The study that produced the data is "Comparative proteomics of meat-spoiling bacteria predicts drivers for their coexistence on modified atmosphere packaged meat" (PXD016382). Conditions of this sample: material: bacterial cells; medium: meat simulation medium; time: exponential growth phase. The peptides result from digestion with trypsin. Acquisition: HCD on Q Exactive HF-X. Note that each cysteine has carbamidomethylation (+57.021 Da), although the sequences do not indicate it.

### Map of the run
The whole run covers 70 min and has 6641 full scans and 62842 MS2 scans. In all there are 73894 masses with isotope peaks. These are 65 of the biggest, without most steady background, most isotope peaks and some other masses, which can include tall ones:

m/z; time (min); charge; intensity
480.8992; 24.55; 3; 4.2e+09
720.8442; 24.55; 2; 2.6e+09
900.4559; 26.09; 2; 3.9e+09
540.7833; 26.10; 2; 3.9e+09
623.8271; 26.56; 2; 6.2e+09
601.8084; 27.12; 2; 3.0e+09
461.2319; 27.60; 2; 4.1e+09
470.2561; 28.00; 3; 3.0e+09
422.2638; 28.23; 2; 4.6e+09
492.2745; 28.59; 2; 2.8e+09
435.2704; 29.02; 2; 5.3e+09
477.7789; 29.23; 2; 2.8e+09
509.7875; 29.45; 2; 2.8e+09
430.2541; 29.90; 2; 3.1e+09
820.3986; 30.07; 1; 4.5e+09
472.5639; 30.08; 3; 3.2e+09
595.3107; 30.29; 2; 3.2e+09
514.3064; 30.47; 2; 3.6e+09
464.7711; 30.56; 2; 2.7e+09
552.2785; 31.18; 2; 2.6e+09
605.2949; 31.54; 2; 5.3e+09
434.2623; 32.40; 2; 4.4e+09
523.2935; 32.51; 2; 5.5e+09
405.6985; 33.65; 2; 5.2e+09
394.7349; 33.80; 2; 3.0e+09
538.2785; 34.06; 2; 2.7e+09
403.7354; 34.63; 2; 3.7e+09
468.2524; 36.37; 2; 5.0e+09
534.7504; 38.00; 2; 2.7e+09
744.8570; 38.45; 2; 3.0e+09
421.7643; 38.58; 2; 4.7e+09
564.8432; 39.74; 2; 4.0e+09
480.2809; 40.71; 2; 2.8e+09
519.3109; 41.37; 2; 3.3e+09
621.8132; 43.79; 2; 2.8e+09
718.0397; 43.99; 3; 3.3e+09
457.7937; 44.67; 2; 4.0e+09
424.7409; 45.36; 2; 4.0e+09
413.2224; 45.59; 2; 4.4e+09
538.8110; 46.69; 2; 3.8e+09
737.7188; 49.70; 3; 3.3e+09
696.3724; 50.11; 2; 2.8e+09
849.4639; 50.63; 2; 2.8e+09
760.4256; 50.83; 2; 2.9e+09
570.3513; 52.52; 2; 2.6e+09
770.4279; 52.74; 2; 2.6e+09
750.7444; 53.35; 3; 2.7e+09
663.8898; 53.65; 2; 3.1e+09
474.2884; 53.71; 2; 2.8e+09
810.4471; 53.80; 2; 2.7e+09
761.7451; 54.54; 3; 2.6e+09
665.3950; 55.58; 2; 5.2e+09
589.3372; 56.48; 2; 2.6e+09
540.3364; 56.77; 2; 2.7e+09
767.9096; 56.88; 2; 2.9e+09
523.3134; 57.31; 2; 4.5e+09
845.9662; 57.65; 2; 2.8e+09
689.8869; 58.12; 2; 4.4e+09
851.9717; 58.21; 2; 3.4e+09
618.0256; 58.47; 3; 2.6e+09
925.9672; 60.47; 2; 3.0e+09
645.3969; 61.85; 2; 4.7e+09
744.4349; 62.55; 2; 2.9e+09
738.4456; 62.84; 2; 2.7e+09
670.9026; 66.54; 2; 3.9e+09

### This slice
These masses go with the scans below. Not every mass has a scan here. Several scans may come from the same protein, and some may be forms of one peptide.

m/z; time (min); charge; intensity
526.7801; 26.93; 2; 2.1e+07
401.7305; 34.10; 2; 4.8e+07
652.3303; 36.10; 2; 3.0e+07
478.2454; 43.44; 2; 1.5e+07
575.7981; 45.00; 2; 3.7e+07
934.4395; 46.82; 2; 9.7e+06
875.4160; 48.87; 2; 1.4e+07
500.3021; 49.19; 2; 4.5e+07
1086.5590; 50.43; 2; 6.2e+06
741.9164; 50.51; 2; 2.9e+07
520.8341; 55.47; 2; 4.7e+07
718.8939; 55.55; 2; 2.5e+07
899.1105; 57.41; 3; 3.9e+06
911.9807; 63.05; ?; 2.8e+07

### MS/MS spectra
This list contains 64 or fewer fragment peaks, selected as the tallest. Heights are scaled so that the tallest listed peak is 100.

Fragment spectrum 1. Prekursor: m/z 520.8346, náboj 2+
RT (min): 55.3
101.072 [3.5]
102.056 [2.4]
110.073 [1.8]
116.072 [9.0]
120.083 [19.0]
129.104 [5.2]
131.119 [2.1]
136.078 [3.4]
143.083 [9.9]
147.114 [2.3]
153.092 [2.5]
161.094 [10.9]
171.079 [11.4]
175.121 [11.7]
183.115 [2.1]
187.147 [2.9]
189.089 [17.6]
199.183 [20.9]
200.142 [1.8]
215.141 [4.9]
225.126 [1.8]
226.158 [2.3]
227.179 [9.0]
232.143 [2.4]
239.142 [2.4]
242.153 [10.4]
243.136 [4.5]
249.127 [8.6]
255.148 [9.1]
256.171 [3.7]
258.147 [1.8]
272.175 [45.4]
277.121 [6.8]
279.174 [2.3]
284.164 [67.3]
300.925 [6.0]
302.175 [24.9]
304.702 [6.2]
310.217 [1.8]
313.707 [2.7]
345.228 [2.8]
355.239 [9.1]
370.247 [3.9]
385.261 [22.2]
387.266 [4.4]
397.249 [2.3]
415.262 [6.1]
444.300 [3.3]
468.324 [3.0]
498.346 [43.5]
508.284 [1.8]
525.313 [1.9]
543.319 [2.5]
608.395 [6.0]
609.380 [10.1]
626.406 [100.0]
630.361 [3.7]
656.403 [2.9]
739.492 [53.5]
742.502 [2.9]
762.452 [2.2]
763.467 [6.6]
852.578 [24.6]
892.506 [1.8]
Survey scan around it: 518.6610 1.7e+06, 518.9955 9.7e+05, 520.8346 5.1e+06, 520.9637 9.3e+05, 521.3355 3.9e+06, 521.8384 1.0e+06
Ions assigned: [(175.121, "y1"), (272.175, "y2"), (385.261, "y3"), (498.346, "y4"), (626.406, "y5"), (313.707, "y5++"), (739.492, "y6"), (370.247, "y6++"), (852.578, "y7"), (189.089, "b2"), (302.175, "b3"), (415.262, "b4"), (543.319, "b5"), (656.403, "b6"), (255.148, "y2-NH3"), (609.380, "y5-NH3"), (171.079, "b2-H2O"), (284.164, "b3-H2O"), (397.249, "b4-H2O"), (525.313, "b5-H2O"), (161.094, "a2"), (387.266, "a4"), (187.147, "TL-CO internal"), (199.183, "LI-CO internal"), (215.141, "TL internal"), (227.179, "LI internal"), (242.153, "IQ internal"), (355.239, "LIQ internal"), (468.324, "LIQL internal"), (101.072, "imm Q")]
Peptide: STLIQLIPR (prob. 99%)
Source protein: ABC transporter ATP-binding protein (RAK27_16595, A0AAW9K7V0)

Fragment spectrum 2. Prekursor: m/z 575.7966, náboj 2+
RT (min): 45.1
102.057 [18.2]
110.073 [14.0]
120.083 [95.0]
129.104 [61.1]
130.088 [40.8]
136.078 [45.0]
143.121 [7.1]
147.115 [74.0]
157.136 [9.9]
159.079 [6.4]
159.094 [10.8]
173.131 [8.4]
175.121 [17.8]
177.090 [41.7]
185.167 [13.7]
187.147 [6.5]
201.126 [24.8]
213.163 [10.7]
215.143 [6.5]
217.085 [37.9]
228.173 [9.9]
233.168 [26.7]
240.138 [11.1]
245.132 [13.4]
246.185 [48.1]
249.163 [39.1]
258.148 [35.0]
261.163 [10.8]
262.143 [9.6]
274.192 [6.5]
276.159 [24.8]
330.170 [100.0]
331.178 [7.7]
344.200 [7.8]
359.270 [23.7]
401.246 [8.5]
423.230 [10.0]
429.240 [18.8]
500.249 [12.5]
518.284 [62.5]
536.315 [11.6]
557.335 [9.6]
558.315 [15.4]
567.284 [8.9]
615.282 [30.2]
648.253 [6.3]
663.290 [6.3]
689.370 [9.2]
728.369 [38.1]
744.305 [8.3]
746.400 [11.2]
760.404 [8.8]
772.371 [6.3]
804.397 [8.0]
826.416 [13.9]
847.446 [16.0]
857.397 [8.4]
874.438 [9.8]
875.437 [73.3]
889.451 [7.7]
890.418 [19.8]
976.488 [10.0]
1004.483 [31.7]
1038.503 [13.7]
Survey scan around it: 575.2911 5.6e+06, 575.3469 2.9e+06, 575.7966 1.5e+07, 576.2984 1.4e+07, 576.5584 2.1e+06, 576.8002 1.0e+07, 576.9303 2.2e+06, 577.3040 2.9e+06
Ions assigned: [(147.115, "y1"), (276.159, "y2"), (423.230, "y3"), (536.315, "y4"), (518.284, "y8++"), (500.249, "b4"), (615.282, "b5"), (728.369, "b6"), (875.437, "b7"), (1004.483, "b8"), (129.104, "y1-H2O"), (130.088, "y1-NH3"), (258.148, "y2-H2O"), (201.126, "a2"), (847.446, "a7"), (976.488, "a8"), (567.284, "p-NH3++"), (233.168, "LF-CO internal"), (261.163, "LF internal"), (102.057, "imm E"), (120.083, "imm F")]
Peptide: DIRDDLFEK (prob. 65%); DIRDDIFEK (prob. 30%)
I/L variants: identical fragment masses.
Source protein: ABC transporter ATP-binding protein (RAK27_16595, A0AAW9K7V0)

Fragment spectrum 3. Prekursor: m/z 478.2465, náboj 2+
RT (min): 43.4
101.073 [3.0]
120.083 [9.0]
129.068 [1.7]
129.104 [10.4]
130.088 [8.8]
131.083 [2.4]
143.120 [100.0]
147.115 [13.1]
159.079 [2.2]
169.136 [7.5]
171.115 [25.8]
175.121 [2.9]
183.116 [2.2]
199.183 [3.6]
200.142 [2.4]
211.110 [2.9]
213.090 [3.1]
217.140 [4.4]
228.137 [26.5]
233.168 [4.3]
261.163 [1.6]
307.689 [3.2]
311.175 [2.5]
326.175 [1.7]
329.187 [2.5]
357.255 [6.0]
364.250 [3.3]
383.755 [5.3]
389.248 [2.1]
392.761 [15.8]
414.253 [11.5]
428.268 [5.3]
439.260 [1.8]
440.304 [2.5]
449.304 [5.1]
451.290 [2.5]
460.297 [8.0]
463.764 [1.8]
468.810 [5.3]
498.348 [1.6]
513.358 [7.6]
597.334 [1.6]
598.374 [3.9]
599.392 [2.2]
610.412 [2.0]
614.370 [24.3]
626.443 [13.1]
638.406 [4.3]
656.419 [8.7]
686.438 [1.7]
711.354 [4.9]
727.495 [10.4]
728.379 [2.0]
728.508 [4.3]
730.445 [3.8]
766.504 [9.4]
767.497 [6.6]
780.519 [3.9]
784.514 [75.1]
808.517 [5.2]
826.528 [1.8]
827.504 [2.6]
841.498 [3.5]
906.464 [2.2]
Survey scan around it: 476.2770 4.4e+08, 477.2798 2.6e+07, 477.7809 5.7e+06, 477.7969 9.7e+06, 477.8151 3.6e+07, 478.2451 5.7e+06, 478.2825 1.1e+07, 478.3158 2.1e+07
Ions assigned: [(147.115, "y1"), (711.354, "y5"), (130.088, "y1-NH3"), (217.140, "a2")]
Peptide: LMWNYTK (prob. 85%)
Source protein: ABC transporter ATP-binding protein (RAK27_16595, A0AAW9K7V0)

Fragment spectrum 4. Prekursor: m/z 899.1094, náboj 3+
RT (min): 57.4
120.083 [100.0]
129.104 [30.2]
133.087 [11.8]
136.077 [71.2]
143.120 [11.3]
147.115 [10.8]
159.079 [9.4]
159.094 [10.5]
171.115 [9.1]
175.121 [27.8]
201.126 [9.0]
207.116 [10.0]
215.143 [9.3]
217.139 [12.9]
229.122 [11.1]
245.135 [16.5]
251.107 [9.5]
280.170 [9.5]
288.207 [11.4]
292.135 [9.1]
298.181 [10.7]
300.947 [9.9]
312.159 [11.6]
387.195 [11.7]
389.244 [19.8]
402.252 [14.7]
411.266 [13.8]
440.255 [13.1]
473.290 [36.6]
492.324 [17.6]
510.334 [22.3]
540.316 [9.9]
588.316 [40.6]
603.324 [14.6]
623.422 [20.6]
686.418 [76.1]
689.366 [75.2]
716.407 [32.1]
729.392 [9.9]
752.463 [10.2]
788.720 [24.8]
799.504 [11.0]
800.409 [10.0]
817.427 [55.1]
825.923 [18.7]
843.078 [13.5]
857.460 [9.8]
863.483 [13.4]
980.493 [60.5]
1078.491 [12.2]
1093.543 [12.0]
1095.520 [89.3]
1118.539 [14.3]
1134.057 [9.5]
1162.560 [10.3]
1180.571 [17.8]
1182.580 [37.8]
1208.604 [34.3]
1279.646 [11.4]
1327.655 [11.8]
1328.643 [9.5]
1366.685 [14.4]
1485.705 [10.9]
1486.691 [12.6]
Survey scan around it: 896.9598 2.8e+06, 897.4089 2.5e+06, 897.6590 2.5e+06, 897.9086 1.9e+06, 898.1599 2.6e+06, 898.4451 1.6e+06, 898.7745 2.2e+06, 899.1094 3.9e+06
Ions assigned: [(175.121, "y1"), (288.207, "y2"), (402.252, "y3"), (473.290, "y4"), (588.316, "y5"), (689.366, "y6"), (817.427, "y7"), (980.493, "y8"), (1095.520, "y9"), (1208.604, "y10"), (1279.646, "y11"), (1366.685, "y12"), (440.255, "b4"), (603.324, "b5"), (716.407, "b6"), (863.483, "b7"), (1093.543, "b9"), (1180.571, "b10"), (1327.655, "b11"), (1485.705, "b13"), (800.409, "y7-NH3"), (1078.491, "y9-NH3"), (1118.539, "y19-H2O++"), (1162.560, "b10-H2O"), (159.079, "SA internal"), (201.126, "LD-CO internal"), (229.122, "LD internal"), (292.135, "YQ internal"), (312.159, "PDV internal"), (387.195, "SALD internal"), (120.083, "imm F"), (136.077, "imm Y")]
Peptide: KPDVYIFDDSFSALDYQTDANLR as its M+2 isotope (prob. 99%)
Source protein: ABC transporter ATP-binding protein (RAK27_16595, A0AAW9K7V0)

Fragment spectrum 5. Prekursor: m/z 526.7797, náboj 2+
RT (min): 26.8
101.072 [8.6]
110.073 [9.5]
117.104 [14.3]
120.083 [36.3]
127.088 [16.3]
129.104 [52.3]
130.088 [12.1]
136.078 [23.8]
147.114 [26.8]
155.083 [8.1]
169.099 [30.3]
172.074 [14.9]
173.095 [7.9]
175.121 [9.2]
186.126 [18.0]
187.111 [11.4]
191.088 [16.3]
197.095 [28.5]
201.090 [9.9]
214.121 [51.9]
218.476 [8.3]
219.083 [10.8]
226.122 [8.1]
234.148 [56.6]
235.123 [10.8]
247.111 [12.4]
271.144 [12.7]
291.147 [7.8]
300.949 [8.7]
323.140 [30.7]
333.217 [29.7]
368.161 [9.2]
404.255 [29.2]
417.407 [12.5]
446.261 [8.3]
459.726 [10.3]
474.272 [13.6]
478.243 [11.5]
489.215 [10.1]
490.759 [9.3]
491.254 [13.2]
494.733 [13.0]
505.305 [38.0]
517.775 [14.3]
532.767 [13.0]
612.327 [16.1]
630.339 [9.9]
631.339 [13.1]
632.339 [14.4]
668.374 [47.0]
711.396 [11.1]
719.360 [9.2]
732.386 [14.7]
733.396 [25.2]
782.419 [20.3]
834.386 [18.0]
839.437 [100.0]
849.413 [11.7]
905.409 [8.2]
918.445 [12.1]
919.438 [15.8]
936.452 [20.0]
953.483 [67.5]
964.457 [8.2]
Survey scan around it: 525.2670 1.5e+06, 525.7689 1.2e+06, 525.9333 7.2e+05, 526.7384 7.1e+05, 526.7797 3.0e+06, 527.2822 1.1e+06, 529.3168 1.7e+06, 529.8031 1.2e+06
Ions assigned: [(147.114, "y1"), (234.148, "y2"), (333.217, "y3"), (404.255, "y4"), (505.305, "y5"), (668.374, "y6"), (782.419, "y7"), (839.437, "y8"), (953.483, "y9"), (214.121, "b2"), (271.144, "b3"), (129.104, "y1-H2O"), (130.088, "y1-NH3"), (936.452, "y9-NH3"), (197.095, "b2-NH3"), (368.161, "b4-NH3"), (186.126, "a2"), (517.775, "p-H2O++"), (155.083, "TA-H2O internal"), (169.099, "VS-H2O internal"), (172.074, "NG internal"), (173.095, "TA internal"), (187.111, "VS internal"), (136.078, "imm Y")]
Peptide: VNGNYTAVSK (prob. 99%)
Source protein: ABC transporter ATP-binding protein (RAK27_16595, A0AAW9K7V0)

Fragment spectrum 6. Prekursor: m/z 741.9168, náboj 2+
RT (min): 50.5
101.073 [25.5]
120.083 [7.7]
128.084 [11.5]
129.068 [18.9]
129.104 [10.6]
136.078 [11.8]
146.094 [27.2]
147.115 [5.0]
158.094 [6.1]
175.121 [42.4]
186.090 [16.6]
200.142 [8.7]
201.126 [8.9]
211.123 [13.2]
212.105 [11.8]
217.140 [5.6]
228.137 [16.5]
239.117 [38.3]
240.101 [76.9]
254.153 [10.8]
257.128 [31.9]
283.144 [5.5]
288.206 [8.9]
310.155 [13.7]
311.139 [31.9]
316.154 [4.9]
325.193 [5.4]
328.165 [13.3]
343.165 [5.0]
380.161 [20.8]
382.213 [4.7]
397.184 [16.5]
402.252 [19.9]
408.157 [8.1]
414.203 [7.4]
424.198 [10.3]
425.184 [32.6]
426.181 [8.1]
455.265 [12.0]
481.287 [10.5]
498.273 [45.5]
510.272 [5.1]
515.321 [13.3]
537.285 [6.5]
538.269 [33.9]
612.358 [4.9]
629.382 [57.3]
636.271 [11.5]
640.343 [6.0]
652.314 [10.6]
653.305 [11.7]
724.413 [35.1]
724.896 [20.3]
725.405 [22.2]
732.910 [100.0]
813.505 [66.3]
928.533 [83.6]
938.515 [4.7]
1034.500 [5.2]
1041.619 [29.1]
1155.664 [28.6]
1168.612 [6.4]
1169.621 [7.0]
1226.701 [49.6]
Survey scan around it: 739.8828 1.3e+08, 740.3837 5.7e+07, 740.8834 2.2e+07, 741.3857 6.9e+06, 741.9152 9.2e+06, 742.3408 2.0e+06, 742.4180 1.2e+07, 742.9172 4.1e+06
Ions assigned: [(175.121, "y1"), (288.206, "y2"), (402.252, "y3"), (629.382, "y5"), (813.505, "y7"), (928.533, "y8"), (1041.619, "y9"), (1155.664, "y10"), (1226.701, "y11"), (257.128, "b2"), (328.165, "b3"), (158.094, "y1-NH3"), (612.358, "y5-NH3"), (239.117, "b2-H2O"), (240.101, "b2-NH3"), (310.155, "b3-H2O"), (311.139, "b3-NH3"), (424.198, "b4-H2O"), (425.184, "b4-NH3"), (537.285, "b5-H2O"), (538.269, "b5-NH3"), (652.314, "b6-H2O"), (101.073, "a1"), (732.910, "p-H2O++"), (186.090, "AN internal"), (200.142, "NL-CO internal"), (228.137, "NL internal"), (343.165, "NLD internal"), (414.203, "ANLD internal"), (455.265, "INLN internal")]
Peptide: QQANLDAINLNLR (prob. 99%)
Source protein: ABC transporter ATP-binding protein (RAK27_16595, A0AAW9K7V0)

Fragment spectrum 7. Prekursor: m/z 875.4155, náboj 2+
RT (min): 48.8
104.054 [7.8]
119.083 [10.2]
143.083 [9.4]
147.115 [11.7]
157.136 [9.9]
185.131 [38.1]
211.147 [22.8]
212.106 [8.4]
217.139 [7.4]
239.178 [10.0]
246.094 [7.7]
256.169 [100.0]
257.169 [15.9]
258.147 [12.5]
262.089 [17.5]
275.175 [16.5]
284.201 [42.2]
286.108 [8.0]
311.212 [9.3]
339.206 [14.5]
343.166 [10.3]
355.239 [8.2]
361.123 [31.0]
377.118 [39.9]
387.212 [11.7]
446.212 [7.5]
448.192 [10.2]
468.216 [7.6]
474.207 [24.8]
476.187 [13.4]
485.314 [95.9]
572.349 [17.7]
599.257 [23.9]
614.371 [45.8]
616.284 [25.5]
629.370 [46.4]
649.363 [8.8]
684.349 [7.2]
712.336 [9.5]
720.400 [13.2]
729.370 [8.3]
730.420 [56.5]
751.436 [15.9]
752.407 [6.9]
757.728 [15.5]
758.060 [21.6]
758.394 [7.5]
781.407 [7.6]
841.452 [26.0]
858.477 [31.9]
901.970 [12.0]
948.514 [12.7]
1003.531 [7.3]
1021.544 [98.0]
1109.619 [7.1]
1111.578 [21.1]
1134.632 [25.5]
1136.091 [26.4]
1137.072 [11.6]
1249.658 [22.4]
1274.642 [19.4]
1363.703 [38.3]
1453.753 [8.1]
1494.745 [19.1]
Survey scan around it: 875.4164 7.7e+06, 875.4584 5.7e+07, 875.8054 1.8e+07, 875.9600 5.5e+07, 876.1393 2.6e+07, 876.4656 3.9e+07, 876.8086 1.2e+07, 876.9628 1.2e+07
Ions assigned: [(147.115, "y1"), (649.363, "y6"), (720.400, "y7"), (948.514, "y9"), (1111.578, "y10"), (1274.642, "y11"), (262.089, "b2"), (377.118, "b3"), (476.187, "b4"), (448.192, "a4")]
Peptide: TCDVYYDIASSQLSK (prob. 90%)
Source protein: ABC transporter ATP-binding protein (RAK27_16595, A0AAW9K7V0)
Looks chimeric with: AAIMNDIYQTGSPLQK/2 at m/z 875.46, with b2 143.083, b3 256.169, y2 275.175, b4 387.212, y4 485.314, y5 572.349, b6 616.284, y6 629.370, b7 729.370, y7 730.420, y8 858.477, y9 1021.544, y10 1134.632, y11 1249.658, y12 1363.703, y13 1494.745

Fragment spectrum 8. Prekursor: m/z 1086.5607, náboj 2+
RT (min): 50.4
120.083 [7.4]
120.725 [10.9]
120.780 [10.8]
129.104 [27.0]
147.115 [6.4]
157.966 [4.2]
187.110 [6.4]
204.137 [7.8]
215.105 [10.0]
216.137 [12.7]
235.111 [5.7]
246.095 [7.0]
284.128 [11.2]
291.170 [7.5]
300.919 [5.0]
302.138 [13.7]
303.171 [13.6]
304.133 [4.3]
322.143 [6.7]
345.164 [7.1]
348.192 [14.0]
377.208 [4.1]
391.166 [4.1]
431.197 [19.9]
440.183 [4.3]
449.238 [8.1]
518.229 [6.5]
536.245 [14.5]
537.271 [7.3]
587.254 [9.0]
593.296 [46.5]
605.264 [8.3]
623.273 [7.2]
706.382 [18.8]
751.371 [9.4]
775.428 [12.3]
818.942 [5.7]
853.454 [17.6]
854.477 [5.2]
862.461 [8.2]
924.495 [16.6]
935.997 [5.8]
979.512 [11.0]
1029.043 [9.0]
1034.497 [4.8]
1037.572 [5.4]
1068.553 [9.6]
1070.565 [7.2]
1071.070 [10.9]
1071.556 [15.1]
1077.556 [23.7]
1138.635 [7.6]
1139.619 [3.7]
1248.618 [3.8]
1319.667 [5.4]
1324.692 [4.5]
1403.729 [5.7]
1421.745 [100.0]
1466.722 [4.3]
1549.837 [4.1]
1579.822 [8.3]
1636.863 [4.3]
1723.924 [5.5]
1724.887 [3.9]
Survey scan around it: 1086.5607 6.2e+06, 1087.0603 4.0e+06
Ions assigned: [(147.115, "y1"), (204.137, "y2"), (291.170, "y3"), (348.192, "y4"), (449.238, "y5"), (593.296, "y7"), (706.382, "y8"), (853.454, "y9"), (924.495, "y10"), (1037.572, "y11"), (1138.635, "y12"), (1324.692, "y14"), (1421.745, "y15"), (1549.837, "y16"), (775.428, "y16++"), (1636.863, "y17"), (818.942, "y17++"), (1723.924, "y18"), (862.461, "y18++"), (935.997, "y19++"), (979.512, "y20++"), (1029.043, "y21++"), (215.105, "b2"), (302.138, "b3"), (536.245, "b5"), (623.273, "b6"), (751.371, "b7"), (1034.497, "b10"), (1248.618, "b12"), (1319.667, "b13"), (1466.722, "b14"), (1579.822, "b15"), (129.104, "y1-H2O"), (1403.729, "y15-H2O"), (284.128, "b3-H2O"), (431.197, "b4-H2O"), (518.229, "b5-H2O"), (605.264, "b6-H2O"), (187.110, "a2"), (1077.556, "p-H2O++"), (216.137, "SK internal"), (235.111, "SF internal"), (303.171, "SSK internal"), (304.133, "SFS-H2O internal"), (322.143, "SFS internal"), (120.083, "imm F")]
Peptide: DVSFSSKPGETIAFIGSTGSGK (prob. 99%)
Source protein: ABC transporter ATP-binding protein (RAK27_16595, A0AAW9K7V0)

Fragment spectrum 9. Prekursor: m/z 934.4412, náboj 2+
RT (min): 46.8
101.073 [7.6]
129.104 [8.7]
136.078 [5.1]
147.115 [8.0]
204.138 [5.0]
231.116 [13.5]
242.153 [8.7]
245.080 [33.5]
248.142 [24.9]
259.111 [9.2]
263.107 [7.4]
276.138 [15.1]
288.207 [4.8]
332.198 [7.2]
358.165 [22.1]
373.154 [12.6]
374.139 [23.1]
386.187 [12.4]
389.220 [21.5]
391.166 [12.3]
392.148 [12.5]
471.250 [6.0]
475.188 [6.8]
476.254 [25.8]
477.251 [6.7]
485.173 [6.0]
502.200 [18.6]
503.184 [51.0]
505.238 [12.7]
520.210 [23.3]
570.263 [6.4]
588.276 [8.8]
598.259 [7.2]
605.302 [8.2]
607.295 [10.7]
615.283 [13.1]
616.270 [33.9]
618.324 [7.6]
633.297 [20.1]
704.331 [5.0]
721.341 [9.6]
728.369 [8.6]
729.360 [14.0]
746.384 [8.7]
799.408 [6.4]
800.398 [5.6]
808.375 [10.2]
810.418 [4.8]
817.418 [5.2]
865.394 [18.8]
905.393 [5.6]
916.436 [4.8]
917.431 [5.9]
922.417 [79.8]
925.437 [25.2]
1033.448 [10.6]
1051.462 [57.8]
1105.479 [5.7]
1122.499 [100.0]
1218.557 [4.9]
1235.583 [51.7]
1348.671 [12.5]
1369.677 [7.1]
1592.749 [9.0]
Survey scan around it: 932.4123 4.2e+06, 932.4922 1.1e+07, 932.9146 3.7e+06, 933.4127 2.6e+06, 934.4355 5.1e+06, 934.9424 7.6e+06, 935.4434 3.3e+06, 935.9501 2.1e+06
Ions assigned: [(147.115, "y1"), (332.198, "y3"), (389.220, "y4"), (476.254, "y5"), (607.295, "y6"), (721.341, "y7"), (808.375, "y8"), (865.394, "y9"), (922.417, "y10"), (1051.462, "y11"), (1122.499, "y12"), (1235.583, "y13"), (1348.671, "y14"), (1592.749, "y16"), (276.138, "b2"), (391.166, "b3"), (520.210, "b4"), (633.297, "b5"), (746.384, "b6"), (817.418, "b7"), (129.104, "y1-H2O"), (905.393, "y10-NH3"), (1033.448, "y11-H2O"), (1105.479, "y12-NH3"), (1218.557, "y13-NH3"), (259.111, "b2-NH3"), (373.154, "b3-H2O"), (374.139, "b3-NH3"), (502.200, "b4-H2O"), (503.184, "b4-NH3"), (615.283, "b5-H2O"), (616.270, "b5-NH3"), (728.369, "b6-H2O"), (729.360, "b6-NH3"), (799.408, "b7-H2O"), (800.398, "b7-NH3"), (101.073, "a1"), (248.142, "a2"), (605.302, "a5"), (925.437, "p-H2O++"), (245.080, "DE internal"), (263.107, "FD internal"), (358.165, "DEL internal"), (392.148, "FDE internal"), (471.250, "DELL internal"), (505.238, "FDEL internal")]
Peptide: QFDELLAEGGSNMSGGQK (prob. 99%)
Source protein: ABC transporter ATP-binding protein (RAK27_16595, A0AAW9K7V0)

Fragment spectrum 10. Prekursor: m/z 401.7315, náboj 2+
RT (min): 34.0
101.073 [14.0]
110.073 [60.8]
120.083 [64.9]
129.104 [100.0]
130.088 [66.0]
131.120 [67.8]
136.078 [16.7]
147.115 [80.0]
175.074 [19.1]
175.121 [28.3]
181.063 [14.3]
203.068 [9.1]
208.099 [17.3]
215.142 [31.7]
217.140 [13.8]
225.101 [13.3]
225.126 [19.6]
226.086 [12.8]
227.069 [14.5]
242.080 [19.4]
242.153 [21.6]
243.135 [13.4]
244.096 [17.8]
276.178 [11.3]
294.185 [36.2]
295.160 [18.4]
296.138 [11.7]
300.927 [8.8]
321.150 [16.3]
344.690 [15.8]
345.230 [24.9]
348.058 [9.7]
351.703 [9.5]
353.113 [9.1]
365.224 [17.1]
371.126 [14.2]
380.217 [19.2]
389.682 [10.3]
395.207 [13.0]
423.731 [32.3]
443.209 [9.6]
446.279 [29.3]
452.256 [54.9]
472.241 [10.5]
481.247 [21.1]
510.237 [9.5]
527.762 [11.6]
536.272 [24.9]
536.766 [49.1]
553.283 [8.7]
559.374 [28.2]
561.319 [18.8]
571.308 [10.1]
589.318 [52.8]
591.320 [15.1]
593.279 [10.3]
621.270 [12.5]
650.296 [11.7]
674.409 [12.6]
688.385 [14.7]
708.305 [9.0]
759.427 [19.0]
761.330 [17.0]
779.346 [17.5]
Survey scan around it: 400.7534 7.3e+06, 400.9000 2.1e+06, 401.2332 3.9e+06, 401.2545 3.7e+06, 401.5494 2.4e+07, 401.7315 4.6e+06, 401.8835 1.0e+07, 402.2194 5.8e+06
Ions assigned: [(175.121, "y1"), (345.230, "y3"), (446.279, "y4"), (244.096, "b2"), (226.086, "b2-H2O"), (227.069, "b2-NH3")]
Peptide: ENLTGLR (prob. 50%)
Source protein: ABC transporter ATP-binding protein (RAK27_16595, A0AAW9K7V0), if the peptide is right

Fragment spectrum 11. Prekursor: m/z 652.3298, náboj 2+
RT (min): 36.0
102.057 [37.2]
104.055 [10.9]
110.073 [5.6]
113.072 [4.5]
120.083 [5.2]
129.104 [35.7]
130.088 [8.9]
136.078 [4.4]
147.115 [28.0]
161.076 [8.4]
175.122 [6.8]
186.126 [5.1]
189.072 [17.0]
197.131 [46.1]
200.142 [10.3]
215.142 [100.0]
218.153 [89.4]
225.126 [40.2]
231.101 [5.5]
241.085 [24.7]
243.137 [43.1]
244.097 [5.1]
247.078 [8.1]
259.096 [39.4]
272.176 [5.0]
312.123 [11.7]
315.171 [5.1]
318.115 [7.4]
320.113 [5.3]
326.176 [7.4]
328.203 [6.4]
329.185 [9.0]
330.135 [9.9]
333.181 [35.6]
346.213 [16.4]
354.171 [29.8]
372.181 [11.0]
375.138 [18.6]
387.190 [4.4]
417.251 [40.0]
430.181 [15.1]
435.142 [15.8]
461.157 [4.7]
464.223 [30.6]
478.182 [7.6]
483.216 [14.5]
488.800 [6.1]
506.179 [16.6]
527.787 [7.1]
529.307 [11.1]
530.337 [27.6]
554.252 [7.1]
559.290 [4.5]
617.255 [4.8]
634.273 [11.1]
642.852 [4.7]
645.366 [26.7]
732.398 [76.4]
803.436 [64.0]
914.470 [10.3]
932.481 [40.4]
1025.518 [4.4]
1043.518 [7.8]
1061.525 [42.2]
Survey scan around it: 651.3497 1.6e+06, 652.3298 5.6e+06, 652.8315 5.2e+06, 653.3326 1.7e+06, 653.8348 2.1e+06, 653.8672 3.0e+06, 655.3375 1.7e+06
Ions assigned: [(147.115, "y1"), (218.153, "y2"), (346.213, "y3"), (417.251, "y4"), (530.337, "y5"), (645.366, "y6"), (732.398, "y7"), (803.436, "y8"), (932.481, "y9"), (1061.525, "y10"), (243.137, "b2"), (372.181, "b3"), (129.104, "y1-H2O"), (130.088, "y1-NH3"), (200.142, "y2-H2O"), (328.203, "y3-H2O"), (329.185, "y3-NH3"), (914.470, "y9-H2O"), (1043.518, "y10-H2O"), (225.126, "b2-H2O"), (354.171, "b3-H2O"), (483.216, "b4-H2O"), (554.252, "b5-H2O"), (102.057, "a1"), (215.142, "a2"), (231.101, "EE-CO internal"), (241.085, "EE-H2O internal"), (259.096, "EE internal"), (312.123, "EEA-H2O internal"), (330.135, "EEA internal"), (387.190, "ASDI internal")]
Peptide: ELEEASDIAQAK (prob. 99%)
Source protein: ABC transporter ATP-binding protein (RAK27_16595, A0AAW9K7V0)

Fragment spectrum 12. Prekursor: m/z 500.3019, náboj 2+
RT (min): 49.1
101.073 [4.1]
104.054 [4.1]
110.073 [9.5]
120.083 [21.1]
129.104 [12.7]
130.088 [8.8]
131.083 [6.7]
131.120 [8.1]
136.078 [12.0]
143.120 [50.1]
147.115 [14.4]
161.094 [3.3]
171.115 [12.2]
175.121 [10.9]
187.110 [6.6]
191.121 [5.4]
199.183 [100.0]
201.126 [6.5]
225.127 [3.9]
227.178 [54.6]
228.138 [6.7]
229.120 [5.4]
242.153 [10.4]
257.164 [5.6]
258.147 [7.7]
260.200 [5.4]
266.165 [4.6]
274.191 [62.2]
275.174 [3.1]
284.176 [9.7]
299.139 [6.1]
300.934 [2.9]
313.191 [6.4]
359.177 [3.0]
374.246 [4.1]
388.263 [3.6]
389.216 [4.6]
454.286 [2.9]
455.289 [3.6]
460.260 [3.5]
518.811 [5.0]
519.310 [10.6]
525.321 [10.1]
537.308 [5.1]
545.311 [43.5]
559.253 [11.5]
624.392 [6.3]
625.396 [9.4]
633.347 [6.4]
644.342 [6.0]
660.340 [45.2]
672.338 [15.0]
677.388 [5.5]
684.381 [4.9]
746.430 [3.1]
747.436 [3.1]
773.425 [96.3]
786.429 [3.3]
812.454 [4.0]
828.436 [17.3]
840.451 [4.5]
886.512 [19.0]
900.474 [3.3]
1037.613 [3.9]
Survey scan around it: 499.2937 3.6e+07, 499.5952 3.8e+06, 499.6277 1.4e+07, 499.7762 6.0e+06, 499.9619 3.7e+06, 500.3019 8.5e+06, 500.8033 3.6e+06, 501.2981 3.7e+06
Ions assigned: [(175.121, "y1"), (274.191, "y2"), (389.216, "y3"), (545.311, "y5"), (660.340, "y6"), (773.425, "y7"), (886.512, "y8"), (227.178, "b2"), (455.289, "b4"), (257.164, "y2-NH3"), (199.183, "a2"), (201.126, "LD-CO internal"), (229.120, "LD internal")]
Peptide: ILLDGVDVR (prob. 99%)
Source protein: ABC transporter ATP-binding protein (RAK27_16595, A0AAW9K7V0)
Looks chimeric with: IQAFPSNIVAGIHK/3 at m/z 498.96, with y1 147.115, b2 242.153, y2 284.176, b3 313.191, y4 454.286, b4 460.260, y5 525.321, y6 624.392

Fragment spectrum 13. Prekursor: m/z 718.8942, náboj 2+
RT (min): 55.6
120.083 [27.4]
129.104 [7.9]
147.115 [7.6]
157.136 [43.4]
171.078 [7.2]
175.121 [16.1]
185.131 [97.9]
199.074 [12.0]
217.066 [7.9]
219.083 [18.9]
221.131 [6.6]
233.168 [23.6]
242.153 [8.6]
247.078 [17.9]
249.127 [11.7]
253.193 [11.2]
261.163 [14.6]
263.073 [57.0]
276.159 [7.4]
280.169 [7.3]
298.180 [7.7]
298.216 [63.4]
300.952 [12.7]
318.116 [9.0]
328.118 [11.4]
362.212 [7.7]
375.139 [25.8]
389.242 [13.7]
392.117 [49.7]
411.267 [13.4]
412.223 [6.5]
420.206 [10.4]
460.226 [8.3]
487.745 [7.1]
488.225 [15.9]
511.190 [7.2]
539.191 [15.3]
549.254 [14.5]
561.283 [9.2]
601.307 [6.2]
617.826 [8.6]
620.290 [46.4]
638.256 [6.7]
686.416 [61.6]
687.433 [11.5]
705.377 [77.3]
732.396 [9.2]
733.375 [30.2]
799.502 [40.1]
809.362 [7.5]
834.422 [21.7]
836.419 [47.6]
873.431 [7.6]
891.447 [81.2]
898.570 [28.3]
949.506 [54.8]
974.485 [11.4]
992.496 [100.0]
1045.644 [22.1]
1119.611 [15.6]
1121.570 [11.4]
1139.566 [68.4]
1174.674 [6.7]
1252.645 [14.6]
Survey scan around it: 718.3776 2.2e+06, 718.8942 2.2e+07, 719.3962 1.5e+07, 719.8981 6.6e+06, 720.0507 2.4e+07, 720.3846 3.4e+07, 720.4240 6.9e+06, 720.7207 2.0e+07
Ions assigned: [(175.121, "y1"), (420.206, "y3"), (549.254, "y4"), (620.290, "y5"), (733.375, "y6"), (834.422, "y7"), (891.447, "y8"), (992.496, "y9"), (1139.566, "y10"), (1252.645, "y11"), (185.131, "b2"), (298.216, "b3"), (873.431, "y8-H2O"), (974.485, "y9-H2O"), (487.745, "y9-H2O++"), (561.283, "y10-H2O++"), (617.826, "y11-H2O++"), (157.136, "a2"), (221.131, "FT-CO internal"), (233.168, "LF-CO internal"), (249.127, "FT internal"), (261.163, "LF internal"), (362.212, "LFT internal"), (375.139, "ENM internal"), (120.083, "imm F")]
Peptide: ALLFTGTIAENMR (prob. 99%)
Source protein: ABC transporter ATP-binding protein (RAK27_16595, A0AAW9K7V0)
Looks chimeric with: M(ox)DEFVLPTVIEK/2 at m/z 718.88, with y1 147.115, b2 263.073, y2 276.159, y3 389.242, b3 392.117, b4 539.191, b5 638.256, y6 686.416, y7 799.502, y8 898.570, y9 1045.644

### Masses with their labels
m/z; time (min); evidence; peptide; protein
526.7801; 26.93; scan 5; VNGNYTAVSK; ABC transporter ATP-binding protein (A0AAW9K7V0)
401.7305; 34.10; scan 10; ENLTGLR (only a guess); ABC transporter ATP-binding protein (A0AAW9K7V0), if the peptide is right
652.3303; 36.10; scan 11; ELEEASDIAQAK; ABC transporter ATP-binding protein (A0AAW9K7V0)
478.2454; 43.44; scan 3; LMWNYTK; ABC transporter ATP-binding protein (A0AAW9K7V0)
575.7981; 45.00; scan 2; DIRDDLFEK (I or L uncertain); ABC transporter ATP-binding protein (A0AAW9K7V0)
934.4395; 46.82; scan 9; QFDELLAEGGSNMSGGQK; ABC transporter ATP-binding protein (A0AAW9K7V0)
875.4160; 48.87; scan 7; TCDVYYDIASSQLSK; ABC transporter ATP-binding protein (A0AAW9K7V0)
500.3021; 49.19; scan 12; ILLDGVDVR; ABC transporter ATP-binding protein (A0AAW9K7V0)
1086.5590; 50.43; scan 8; DVSFSSKPGETIAFIGSTGSGK; ABC transporter ATP-binding protein (A0AAW9K7V0)
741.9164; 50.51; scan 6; QQANLDAINLNLR; ABC transporter ATP-binding protein (A0AAW9K7V0)
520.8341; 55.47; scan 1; STLIQLIPR; ABC transporter ATP-binding protein (A0AAW9K7V0)
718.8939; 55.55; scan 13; ALLFTGTIAENMR; ABC transporter ATP-binding protein (A0AAW9K7V0)
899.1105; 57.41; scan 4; KPDVYIFDDSFSALDYQTDANLR as its M+2 isotope; ABC transporter ATP-binding protein (A0AAW9K7V0)
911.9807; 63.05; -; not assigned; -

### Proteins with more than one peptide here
- Scans 1, 2, 3, 4, 5, 6, 7, 8, 9, 11, 12 and 13: 12 peptides of ABC transporter ATP-binding protein (RAK27_16595, A0AAW9K7V0). These scans cover residues 3-9, 87-95, 184-196, 221-230, 352-382, 391-399, 417-429, 439-450, 459-476, 488-510 and 558-572 of its 576 residues. Scan 10 may belong here too.